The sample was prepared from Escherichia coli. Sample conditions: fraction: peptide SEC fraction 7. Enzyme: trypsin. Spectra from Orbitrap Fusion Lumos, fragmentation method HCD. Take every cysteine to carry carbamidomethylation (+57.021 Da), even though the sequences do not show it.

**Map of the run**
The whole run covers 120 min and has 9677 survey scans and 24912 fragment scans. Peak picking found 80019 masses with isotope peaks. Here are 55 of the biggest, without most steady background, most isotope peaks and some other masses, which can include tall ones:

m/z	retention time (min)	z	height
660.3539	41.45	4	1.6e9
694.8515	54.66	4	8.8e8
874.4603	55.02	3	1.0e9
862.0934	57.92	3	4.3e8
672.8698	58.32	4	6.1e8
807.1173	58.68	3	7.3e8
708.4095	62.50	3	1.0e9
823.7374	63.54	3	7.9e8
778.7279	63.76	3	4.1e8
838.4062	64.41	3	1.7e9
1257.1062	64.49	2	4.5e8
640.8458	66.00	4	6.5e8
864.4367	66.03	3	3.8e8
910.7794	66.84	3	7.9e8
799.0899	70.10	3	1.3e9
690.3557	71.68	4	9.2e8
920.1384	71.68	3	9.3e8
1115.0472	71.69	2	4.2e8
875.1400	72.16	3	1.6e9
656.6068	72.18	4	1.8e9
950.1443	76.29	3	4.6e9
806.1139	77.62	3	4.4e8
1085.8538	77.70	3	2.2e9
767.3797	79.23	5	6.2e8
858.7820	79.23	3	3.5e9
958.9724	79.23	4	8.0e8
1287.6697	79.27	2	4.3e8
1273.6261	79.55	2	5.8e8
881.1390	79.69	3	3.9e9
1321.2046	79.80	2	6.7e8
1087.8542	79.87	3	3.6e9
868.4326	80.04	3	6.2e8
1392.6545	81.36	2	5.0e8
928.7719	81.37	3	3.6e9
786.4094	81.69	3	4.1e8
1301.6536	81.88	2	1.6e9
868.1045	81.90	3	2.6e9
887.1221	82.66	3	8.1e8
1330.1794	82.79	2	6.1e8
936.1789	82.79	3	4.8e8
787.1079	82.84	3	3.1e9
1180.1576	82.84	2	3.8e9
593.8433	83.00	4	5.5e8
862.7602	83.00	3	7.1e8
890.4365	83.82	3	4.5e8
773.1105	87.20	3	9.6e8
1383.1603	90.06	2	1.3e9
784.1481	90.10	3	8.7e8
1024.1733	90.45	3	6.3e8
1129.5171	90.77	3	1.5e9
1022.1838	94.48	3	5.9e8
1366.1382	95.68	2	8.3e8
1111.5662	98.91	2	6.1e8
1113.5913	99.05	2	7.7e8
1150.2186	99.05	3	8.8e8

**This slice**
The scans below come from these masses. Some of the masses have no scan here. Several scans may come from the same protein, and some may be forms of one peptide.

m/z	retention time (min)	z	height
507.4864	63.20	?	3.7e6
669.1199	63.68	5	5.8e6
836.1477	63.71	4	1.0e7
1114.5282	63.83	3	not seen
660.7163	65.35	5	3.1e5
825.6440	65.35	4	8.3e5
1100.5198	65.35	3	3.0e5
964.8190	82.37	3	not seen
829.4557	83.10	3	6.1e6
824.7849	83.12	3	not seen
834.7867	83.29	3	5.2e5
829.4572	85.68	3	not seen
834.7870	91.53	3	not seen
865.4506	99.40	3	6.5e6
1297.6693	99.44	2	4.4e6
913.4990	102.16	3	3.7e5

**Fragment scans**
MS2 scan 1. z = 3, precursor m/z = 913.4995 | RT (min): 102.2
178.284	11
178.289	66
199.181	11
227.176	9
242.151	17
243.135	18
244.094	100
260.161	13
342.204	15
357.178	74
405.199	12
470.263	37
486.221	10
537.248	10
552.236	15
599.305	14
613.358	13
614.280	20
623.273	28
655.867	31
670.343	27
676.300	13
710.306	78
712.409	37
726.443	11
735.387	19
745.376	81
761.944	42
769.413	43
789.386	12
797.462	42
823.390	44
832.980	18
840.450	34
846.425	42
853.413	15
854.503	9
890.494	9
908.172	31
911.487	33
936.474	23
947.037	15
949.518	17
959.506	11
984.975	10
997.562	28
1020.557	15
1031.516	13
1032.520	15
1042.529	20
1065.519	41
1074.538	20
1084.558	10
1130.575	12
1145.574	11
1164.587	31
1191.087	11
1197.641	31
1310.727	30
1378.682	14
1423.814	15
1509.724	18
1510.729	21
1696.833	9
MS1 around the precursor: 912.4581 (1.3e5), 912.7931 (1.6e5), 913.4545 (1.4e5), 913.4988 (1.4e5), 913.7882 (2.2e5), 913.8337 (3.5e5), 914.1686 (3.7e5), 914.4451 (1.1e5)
Identified fragments: 260.16 y2 +QL | 745.38 y7 | 846.43 y8 +T | 959.51 y9 +L | 1074.54 y10 +D | 1145.57 y11 +A | 227.18 b2 +II | 342.20 b3 +D | 613.36 b6 +LSA | 726.44 b7 +I | 854.50 b8 +Q | 1197.64 b11 +DEV | 1310.73 b12 +I | 1423.81 b13 +L | 242.15 y2-H2O | 243.14 y2-NH3 | 199.18 a2 | 357.18 int. IQD | 486.22 int. IQDE | 614.28 int. PSETAQ
Ranked matches: {"IIDLSAIQDEVILVAADLTPSETAQL": "secure"}
Source protein: Phosphoenolpyruvate-protein phosphotransferase (ptsI, P08839)

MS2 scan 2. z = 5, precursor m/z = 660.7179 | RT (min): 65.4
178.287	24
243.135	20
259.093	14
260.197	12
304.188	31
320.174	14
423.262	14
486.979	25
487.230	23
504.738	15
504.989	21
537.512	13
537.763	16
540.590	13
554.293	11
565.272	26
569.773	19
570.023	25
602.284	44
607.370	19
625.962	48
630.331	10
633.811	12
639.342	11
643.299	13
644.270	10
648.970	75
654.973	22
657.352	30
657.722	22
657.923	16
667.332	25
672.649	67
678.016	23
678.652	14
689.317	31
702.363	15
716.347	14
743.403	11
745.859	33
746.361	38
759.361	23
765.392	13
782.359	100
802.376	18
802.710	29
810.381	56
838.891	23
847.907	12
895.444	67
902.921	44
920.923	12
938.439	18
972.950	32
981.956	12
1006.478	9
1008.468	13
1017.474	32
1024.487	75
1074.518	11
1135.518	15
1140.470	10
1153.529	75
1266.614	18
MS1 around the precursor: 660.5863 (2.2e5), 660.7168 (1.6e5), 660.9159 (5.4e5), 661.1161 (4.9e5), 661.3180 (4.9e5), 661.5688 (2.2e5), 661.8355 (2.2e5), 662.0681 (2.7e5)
Identified fragments: 260.20 y2 +LK | 423.26 y3 +Y | 667.33 y5 +DE | 782.36 y6 +D | 895.44 y7 +L | 1024.49 y8 +E | 1153.53 y9 +E | 1266.61 y10 +L | 633.81 y10^2+ | 689.32 b13^2+ | 745.86 b14^2+ +I | 810.38 b15^2+ +E | 540.59 b15^3+ | 838.89 b16^2+ +G | 902.92 b17^2+ +Q | 602.28 b17^3+ | 938.44 b18^2+ +A | 625.96 b18^3+ | 981.96 b19^2+ +S | 654.97 b19^3+ | 1017.47 b20^2+ +A | 678.65 b20^3+ | 716.35 b21^3+ +L | 759.36 b22^3+ +E | 802.38 b23^3+ +E | 1006.48 y8-H2O | 1135.52 y9-H2O | 972.95 b19-H2O^2+ | 1008.47 b20-H2O^2+ | 243.14 int. IE | 259.09 int. EE | 746.36 b14^2+ iso1 | 802.71 b23^3+ iso1
Ranked matches: {"DKHMTADAAAHEVIEGQASALEELDDEYLK": "secure"}
Source protein: Phosphoenolpyruvate-protein phosphotransferase (ptsI, P08839)

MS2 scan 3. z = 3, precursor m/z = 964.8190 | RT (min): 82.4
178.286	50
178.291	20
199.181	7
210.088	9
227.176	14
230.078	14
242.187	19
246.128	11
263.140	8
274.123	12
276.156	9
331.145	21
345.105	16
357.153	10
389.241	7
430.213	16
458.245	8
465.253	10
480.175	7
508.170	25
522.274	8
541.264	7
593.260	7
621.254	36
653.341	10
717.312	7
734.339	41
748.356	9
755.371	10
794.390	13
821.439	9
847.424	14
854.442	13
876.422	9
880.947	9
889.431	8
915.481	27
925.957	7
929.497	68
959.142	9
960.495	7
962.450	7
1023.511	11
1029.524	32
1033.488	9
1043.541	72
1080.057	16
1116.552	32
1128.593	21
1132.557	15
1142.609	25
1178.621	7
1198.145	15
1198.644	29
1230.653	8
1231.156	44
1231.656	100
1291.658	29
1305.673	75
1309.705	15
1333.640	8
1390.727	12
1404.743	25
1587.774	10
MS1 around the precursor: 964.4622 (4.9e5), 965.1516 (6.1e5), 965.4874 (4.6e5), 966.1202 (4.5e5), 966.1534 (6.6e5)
Identified fragments: -
Ranked matches: none found

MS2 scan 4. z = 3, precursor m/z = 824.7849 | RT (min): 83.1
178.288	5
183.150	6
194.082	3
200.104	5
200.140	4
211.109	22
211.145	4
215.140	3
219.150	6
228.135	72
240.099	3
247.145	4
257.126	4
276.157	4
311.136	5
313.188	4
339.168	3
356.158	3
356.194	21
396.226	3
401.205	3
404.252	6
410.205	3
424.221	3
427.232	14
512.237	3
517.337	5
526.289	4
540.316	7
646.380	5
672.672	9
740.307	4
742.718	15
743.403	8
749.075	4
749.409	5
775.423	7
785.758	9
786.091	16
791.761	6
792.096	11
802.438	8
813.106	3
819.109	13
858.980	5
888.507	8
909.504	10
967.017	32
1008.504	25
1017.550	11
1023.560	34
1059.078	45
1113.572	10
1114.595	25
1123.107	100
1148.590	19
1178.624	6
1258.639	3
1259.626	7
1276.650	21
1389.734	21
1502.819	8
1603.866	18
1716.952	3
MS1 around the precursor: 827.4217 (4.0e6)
Identified fragments: 276.16 y2 +EK | 404.25 y3 +K | 517.34 y4 +L | 646.38 y5 +E | 775.42 y6 +E | 888.51 y7 +I | 1017.55 y8 +E | 1148.59 y9 +M | 1276.65 y10 +Q | 1389.73 y11 +L | 1502.82 y12 +L | 1603.87 y13 +T | 802.44 y13^2+ | 1716.95 y14 +I | 858.98 y14^2+ | 909.50 y15^2+ +T | 967.02 y16^2+ +D | 1023.56 y17^2+ +I | 1059.08 y18^2+ +A | 1123.11 y19^2+ +Q | 749.08 y19^3+ | 791.76 y20^3+ +Q | 228.14 b2 +VQ | 356.19 b3 +Q | 427.23 b4 +A | 540.32 b5 +I | 1258.64 y10-H2O | 1259.63 y10-NH3 | 743.40 y12-NH3^2+ | 1114.60 y19-NH3^2+ | 1178.62 y20-NH3^2+ | 211.11 b2-NH3 | 339.17 b3-NH3 | 410.21 b4-NH3 | 200.14 a2 | 819.11 prec-NH3^3+ | 200.10 int. QA | 215.14 int. TI | 257.13 int. QQ | 313.19 int. QAI | 401.21 int. AIDT | 749.41 y19^3+ iso1 | 792.10 y20^3+ iso1
Ranked matches: {"VQQAIDTITLLQMEIEELKEK": "secure"}
Source protein: Cell division protein ZapB (zapB, P0AF38)

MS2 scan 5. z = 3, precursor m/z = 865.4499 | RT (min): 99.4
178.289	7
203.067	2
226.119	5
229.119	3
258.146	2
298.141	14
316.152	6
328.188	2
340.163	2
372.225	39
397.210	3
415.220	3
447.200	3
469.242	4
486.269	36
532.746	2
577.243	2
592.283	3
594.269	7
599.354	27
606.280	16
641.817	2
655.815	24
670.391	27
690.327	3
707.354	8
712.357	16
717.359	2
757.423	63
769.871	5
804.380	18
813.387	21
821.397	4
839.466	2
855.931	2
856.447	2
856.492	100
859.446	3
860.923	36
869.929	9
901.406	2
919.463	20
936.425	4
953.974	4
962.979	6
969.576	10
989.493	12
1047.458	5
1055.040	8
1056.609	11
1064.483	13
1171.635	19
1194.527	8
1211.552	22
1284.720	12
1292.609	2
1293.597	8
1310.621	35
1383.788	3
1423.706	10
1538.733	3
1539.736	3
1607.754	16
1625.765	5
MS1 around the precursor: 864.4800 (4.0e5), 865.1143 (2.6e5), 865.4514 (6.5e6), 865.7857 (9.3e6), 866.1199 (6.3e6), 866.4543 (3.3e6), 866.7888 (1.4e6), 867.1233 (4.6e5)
Identified fragments: 372.23 y3 +PQK | 486.27 y4 +N | 599.35 y5 +I | 670.39 y6 +A | 757.42 y7 +S | 856.49 y8 +V | 969.58 y9 +I | 1056.61 y10 +S | 1171.64 y11 +D | 1284.72 y12 +I | 1383.79 y13 +V | 447.20 b4 | 594.27 b5 +F | 707.35 b6 +L | 821.40 b7 +N | 936.43 b8 +D | 1064.48 b9 +Q | 1211.55 b10 +F | 1310.62 b11 +V | 1423.71 b12 +I | 1538.73 b13 +D | 1625.77 b14 +S | 258.15 y2-NH3 | 469.24 y4-NH3 | 839.47 y8-NH3 | 577.24 b5-NH3 | 690.33 b6-NH3 | 1047.46 b9-NH3 | 1194.53 b10-NH3 | 1292.61 b11-H2O | 1293.60 b11-NH3 | 1607.75 b14-H2O | 859.45 prec-H2O^3+ | 203.07 int. DS | 226.12 int. PQ | 229.12 int. ID | 298.14 int. IDS-H2O | 316.15 int. IDS | 328.19 int. VID | 340.16 int. NPQ | 415.22 int. VIDS | 1539.74 b13 iso1
Ranked matches: {"FGQNFLNDQFVIDSIVSAINPQK": "secure"}
Source protein: Ribosomal RNA small subunit methyltransferase A (rsmA, P06992)

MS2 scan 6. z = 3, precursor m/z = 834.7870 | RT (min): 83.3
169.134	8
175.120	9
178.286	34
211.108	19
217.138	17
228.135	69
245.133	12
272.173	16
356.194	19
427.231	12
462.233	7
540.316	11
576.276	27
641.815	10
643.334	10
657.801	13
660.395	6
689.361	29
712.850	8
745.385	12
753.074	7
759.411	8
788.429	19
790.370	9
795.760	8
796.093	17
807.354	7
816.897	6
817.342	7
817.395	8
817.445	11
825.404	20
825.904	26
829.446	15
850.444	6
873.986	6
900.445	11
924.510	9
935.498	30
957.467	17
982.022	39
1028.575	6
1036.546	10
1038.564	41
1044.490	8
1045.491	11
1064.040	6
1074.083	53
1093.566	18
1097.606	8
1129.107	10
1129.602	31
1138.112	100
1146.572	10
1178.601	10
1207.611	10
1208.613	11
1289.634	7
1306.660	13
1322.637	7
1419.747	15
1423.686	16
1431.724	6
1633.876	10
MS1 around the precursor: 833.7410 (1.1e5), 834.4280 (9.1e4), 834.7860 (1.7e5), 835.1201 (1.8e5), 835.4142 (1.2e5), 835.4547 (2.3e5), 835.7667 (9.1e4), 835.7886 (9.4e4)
Identified fragments: 660.40 y5 | 1178.60 y9 | 1306.66 y10 +Q | 1419.75 y11 +L | 1633.88 y13 +TL | 817.45 y13^2+ | 873.99 y14^2+ +I | 924.51 y15^2+ +T | 982.02 y16^2+ +D | 1038.56 y17^2+ +I | 1074.08 y18^2+ +A | 1138.11 y19^2+ +Q | 228.14 b2 +VQ | 356.19 b3 +Q | 427.23 b4 +A | 540.32 b5 +I | 1289.63 y10-NH3 | 1129.11 y19-H2O^2+ | 1129.60 y19-NH3^2+ | 211.11 b2-NH3
Ranked matches: {"VQQAIDTITLLQM(ox)EIEE(me)LKEK": "uncertain", "VQQAIDTITLLQM(ox)EIEELKE(me)K": "uncertain", "VQQAIDTITLLQM(ox)EIEELK(me)EK": "outside chance"}
The doubt is over which residue is modified.
Source protein: Cell division protein ZapB (zapB, P0AF38)

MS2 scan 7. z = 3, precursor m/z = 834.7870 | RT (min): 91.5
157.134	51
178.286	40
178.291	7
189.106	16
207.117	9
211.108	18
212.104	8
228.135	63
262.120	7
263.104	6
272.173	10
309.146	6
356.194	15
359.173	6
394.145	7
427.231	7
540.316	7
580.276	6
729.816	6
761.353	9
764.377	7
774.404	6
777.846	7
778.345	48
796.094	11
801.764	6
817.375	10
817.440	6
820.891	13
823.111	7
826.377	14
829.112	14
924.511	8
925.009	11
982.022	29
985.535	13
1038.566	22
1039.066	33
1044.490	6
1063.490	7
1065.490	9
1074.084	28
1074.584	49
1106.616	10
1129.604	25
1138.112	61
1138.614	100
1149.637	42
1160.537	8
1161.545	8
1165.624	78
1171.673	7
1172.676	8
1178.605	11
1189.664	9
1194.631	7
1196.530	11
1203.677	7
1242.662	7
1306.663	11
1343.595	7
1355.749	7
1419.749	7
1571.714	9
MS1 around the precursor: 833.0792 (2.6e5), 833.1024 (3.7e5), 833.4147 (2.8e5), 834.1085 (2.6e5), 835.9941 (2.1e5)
Identified fragments: 1178.61 y9 | 1306.66 y10 +Q | 1419.75 y11 +L | 817.44 y13^2+ +TL | 924.51 y15^2+ +TI | 982.02 y16^2+ +D | 1038.57 y17^2+ +I | 1074.08 y18^2+ +A | 1138.11 y19^2+ +Q | 801.76 y20^3+ +Q | 228.14 b2 +VQ | 356.19 b3 +Q | 427.23 b4 +A | 540.32 b5 +I | 1242.66 y10-CH4SO | 1355.75 y11-CH4SO | 1129.60 y19-NH3^2+ | 211.11 b2-NH3 | 829.11 prec-NH3^3+ | 925.01 y15^2+ iso1 | 1039.07 y17^2+ iso1 | 1074.58 y18^2+ iso1 | 1138.61 y19^2+ iso1
Ranked matches: {"VQQAIDTITLLQM(ox)E(me)IEELKEK": "outside chance", "VQQAIDTITLLQM(ox)EIE(me)ELKEK": "outside chance", "VQQAIDTITLLQM(ox)EIEE(me)LKEK": "outside chance", "VQQAIDTITLLQM(ox)EIEELKE(me)K": "outside chance"}
The doubt is over which residue is modified.
Source protein: Cell division protein ZapB (zapB, P0AF38), if the peptide is right

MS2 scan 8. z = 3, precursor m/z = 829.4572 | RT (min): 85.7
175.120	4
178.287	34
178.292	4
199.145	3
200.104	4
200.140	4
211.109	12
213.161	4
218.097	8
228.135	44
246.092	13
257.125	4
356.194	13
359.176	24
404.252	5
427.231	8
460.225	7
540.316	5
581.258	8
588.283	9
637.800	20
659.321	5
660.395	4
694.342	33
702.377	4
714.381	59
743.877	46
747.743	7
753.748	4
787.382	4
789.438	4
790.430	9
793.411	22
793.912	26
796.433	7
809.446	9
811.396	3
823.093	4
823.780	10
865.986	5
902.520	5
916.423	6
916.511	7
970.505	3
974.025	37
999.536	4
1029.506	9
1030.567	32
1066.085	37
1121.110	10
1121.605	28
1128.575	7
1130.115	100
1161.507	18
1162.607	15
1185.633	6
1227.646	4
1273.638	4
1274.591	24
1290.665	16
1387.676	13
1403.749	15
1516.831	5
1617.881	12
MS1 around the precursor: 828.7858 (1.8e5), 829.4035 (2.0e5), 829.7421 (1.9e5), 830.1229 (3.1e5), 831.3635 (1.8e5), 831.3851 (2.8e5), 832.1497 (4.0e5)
Relative to scan 4, this peptide measures about 14.02 Da heavier. Shared peaks include scan 4's b2, b3, b4, b5 and y3. Shifted by that mass: scan 4's y5 to 660.40, y6 to 789.44, y7 to 902.52, y9 to 1162.61, y10 to 1290.67.
Identified fragments: 404.25 y3 +KEK | 660.40 y5 +E(me)L | 789.44 y6 +E | 902.52 y7 +I | 1162.61 y9 +ME | 1290.67 y10 +Q | 1403.75 y11 +L | 702.38 y11^2+ | 1516.83 y12 +L | 1617.88 y13 +T | 809.45 y13^2+ | 865.99 y14^2+ +I | 916.51 y15^2+ +T | 974.03 y16^2+ +D | 1030.57 y17^2+ +I | 1066.09 y18^2+ +A | 1130.12 y19^2+ +Q | 753.75 y19^3+ | 796.43 y20^3+ +Q | 228.14 b2 +VQ | 356.19 b3 +Q | 427.23 b4 +A | 540.32 b5 +I | 1273.64 y10-NH3 | 1121.11 y19-H2O^2+ | 1121.61 y19-NH3^2+ | 1185.63 y20-NH3^2+ | 211.11 b2-NH3 | 200.14 a2 | 823.78 prec-NH3^3+ | 200.10 int. QA | 257.13 int. QQ
Ranked matches: {"VQQAIDTITLLQMEIEE(me)LKEK": "favoured"}
Source protein: Cell division protein ZapB (zapB, P0AF38), if the peptide is right

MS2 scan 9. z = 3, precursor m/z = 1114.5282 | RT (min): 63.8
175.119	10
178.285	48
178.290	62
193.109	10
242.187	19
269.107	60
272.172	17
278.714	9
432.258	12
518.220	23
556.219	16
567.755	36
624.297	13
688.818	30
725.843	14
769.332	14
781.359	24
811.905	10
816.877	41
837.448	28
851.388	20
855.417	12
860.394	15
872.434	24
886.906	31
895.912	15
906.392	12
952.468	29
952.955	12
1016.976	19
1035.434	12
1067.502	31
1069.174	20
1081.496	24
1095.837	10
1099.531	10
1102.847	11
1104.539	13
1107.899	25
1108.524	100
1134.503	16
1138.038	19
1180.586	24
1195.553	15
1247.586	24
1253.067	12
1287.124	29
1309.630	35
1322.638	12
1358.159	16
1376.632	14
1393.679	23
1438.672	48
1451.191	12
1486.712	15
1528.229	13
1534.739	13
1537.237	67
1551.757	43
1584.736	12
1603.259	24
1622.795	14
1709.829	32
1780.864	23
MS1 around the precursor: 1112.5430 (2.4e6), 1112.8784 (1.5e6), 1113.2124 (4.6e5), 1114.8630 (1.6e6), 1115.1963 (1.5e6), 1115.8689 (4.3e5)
Identified fragments: 175.12 y1 +R | 432.26 y3 +KE | 837.45 y6 +EYL | 952.47 y7 +D | 1067.50 y8 +D | 1180.59 y9 +L | 1309.63 y10 +E | 1438.67 y11 +E | 1551.76 y12 +L | 1622.80 y13 +A | 811.91 y13^2+ | 1709.83 y14 +S | 855.42 y14^2+ | 1780.86 y15 +A | 1104.54 y19^2+ | 1287.12 y22^2+ +HEV | 1322.64 y23^2+ +A | 1358.16 y24^2+ +A | 1393.68 y25^2+ +A | 1451.19 y26^2+ +D | 1486.71 y27^2+ +A | 1537.24 y28^2+ +T | 269.11 b2 +HM | 556.22 b5 +TAD | 769.33 b8 +AAA | 906.39 b9 +H | 1035.43 b10 +E | 518.22 b10^2+ | 1134.50 b11 +V | 567.76 b11^2+ | 1247.59 b12 +I | 624.30 b12^2+ | 1376.63 b13 +E | 688.82 b13^2+ | 781.36 b15^2+ +GQ | 816.88 b16^2+ +A | 860.39 b17^2+ +S | 895.91 b18^2+ +A | 1016.98 b20^2+ +LE | 1081.50 b21^2+ +E | 1138.04 b22^2+ +L | 1195.55 b23^2+ +D | 1253.07 b24^2+ +D | 1534.74 y12-NH3 | 1528.23 y28-H2O^2+ | 851.39 b17-H2O^2+ | 886.91 b18-H2O^2+ | 1108.52 prec-H2O^3+ | 242.19 int. LK
Ranked matches: {"HMTADAAAHEVIEGQASALEELDDEYLKER": "secure"}
Source protein: Phosphoenolpyruvate-protein phosphotransferase (ptsI, P08839)

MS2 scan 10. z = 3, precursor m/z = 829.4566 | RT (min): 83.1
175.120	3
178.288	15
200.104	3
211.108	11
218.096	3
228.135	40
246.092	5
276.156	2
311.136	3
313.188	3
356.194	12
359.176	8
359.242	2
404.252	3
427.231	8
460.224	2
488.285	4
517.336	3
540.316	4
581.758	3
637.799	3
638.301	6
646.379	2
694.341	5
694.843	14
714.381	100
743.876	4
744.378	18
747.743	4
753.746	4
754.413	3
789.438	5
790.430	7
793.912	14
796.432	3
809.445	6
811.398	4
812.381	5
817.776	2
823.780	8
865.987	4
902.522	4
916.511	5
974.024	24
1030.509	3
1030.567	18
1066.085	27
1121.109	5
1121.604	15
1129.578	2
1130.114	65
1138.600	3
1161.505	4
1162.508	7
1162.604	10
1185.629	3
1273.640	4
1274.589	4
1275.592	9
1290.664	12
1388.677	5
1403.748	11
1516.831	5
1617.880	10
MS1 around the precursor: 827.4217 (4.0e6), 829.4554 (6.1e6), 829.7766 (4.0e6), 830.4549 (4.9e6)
Compared with scan 4, the neutral mass is about 14.02 Da heavier. Shared peaks include scan 4's b2, b3, b4, b5, y2, y3, y4 and y5. Moved by the same mass: that scan's y6 to 789.44, y7 to 902.52, y9 to 1162.60, y10 to 1290.66, y11 to 1403.75.
Identified fragments: 276.16 y2 +EK | 404.25 y3 +K | 517.34 y4 +L | 646.38 y5 +E | 789.44 y6 +E(me) | 902.52 y7 +I | 1162.60 y9 +ME | 1290.66 y10 +Q | 1403.75 y11 +L | 1516.83 y12 +L | 1617.88 y13 +T | 809.45 y13^2+ | 865.99 y14^2+ +I | 916.51 y15^2+ +T | 974.02 y16^2+ +D | 1030.57 y17^2+ +I | 1066.09 y18^2+ +A | 1130.11 y19^2+ +Q | 753.75 y19^3+ | 796.43 y20^3+ +Q | 228.14 b2 +VQ | 356.19 b3 +Q | 427.23 b4 +A | 540.32 b5 +I | 1273.64 y10-NH3 | 1121.11 y19-H2O^2+ | 1121.60 y19-NH3^2+ | 1185.63 y20-NH3^2+ | 211.11 b2-NH3 | 823.78 prec-NH3^3+ | 200.10 int. QA | 313.19 int. QAI
Ranked matches: {"VQQAIDTITLLQMEIE(me)ELKEK": "probable"}
Source protein: Cell division protein ZapB (zapB, P0AF38)

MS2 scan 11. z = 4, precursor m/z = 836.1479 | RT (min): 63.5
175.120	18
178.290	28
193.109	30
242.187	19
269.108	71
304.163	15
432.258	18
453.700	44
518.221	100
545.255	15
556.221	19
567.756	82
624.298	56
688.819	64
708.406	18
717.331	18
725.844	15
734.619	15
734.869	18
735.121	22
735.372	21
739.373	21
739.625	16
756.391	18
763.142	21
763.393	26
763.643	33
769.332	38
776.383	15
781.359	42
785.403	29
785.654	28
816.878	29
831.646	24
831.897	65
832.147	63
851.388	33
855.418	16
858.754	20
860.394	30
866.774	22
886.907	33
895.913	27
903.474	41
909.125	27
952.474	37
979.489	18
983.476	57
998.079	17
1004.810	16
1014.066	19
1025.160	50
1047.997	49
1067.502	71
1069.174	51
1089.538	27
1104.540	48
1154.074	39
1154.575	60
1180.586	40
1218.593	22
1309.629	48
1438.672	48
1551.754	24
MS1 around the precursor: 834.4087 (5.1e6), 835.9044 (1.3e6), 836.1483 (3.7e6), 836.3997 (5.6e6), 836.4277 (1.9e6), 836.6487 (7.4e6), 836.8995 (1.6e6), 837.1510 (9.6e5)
Same neutral mass as scan 9, at another charge and at about the same time. Shared peaks include scan 9's y7, y8, y9, y10, y11, y12, y14^2+ and y19^2+.
Identified fragments: 175.12 y1 +R | 304.16 y2 +E | 432.26 y3 +K | 708.41 y5 +YL | 952.47 y7 +DE | 1067.50 y8 +D | 1180.59 y9 +L | 1309.63 y10 +E | 1438.67 y11 +E | 1551.75 y12 +L | 776.38 y12^2+ | 855.42 y14^2+ +SA | 983.48 y17^2+ +GQA | 1048.00 y18^2+ +E | 1104.54 y19^2+ +I | 1154.07 y20^2+ +V | 1218.59 y21^2+ +E | 1025.16 y28^3+ | 269.11 b2 +HM | 556.22 b5 +TAD | 769.33 b8 +AAA | 453.70 b9^2+ +H | 518.22 b10^2+ +E | 567.76 b11^2+ +V | 624.30 b12^2+ +I | 688.82 b13^2+ +E | 717.33 b14^2+ +G | 781.36 b15^2+ +Q | 816.88 b16^2+ +A | 860.39 b17^2+ +S | 895.91 b18^2+ +A | 851.39 b17-H2O^2+ | 886.91 b18-H2O^2+ | 831.65 prec-H2O^4+ | 831.90 prec-NH3^4+ | 242.19 int. LK | 832.15 prec-NH3^4+ iso1 | 1154.58 y20^2+ iso1
Ranked matches: {"HMTADAAAHEVIEGQASALEELDDEYLKER": "secure"}
Source protein: Phosphoenolpyruvate-protein phosphotransferase (ptsI, P08839)

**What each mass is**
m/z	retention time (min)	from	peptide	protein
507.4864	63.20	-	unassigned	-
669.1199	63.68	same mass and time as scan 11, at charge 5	HMTADAAAHEVIEGQASALEELDDEYLKER	ptsI
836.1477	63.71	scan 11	HMTADAAAHEVIEGQASALEELDDEYLKER	ptsI
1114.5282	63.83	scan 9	HMTADAAAHEVIEGQASALEELDDEYLKER	ptsI
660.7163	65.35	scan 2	DKHMTADAAAHEVIEGQASALEELDDEYLK	ptsI
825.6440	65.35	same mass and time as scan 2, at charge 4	DKHMTADAAAHEVIEGQASALEELDDEYLK	ptsI
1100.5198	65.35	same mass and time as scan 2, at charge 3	DKHMTADAAAHEVIEGQASALEELDDEYLK	ptsI
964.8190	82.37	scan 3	unassigned	-
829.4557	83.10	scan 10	VQQAIDTITLLQMEIE(me)ELKEK	zapB
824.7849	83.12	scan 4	VQQAIDTITLLQMEIEELKEK	zapB
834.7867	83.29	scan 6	VQQAIDTITLLQM(ox)EIEE(me)LKEK (site uncertain)	zapB
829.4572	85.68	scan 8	VQQAIDTITLLQMEIEE(me)LKEK (uncertain)	zapB, if the peptide is right
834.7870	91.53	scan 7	VQQAIDTITLLQM(ox)E(me)IEELKEK (only a guess)	zapB, if the peptide is right
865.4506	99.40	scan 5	FGQNFLNDQFVIDSIVSAINPQK	rsmA
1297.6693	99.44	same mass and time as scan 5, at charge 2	FGQNFLNDQFVIDSIVSAINPQK	rsmA
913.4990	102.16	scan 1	IIDLSAIQDEVILVAADLTPSETAQL	ptsI

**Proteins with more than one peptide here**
- Scans 1, 2, 9 and 11: 3 peptides of Phosphoenolpyruvate-protein phosphotransferase (ptsI, P08839). These scans cover residues 95-126 and 146-171 of its 575 residues.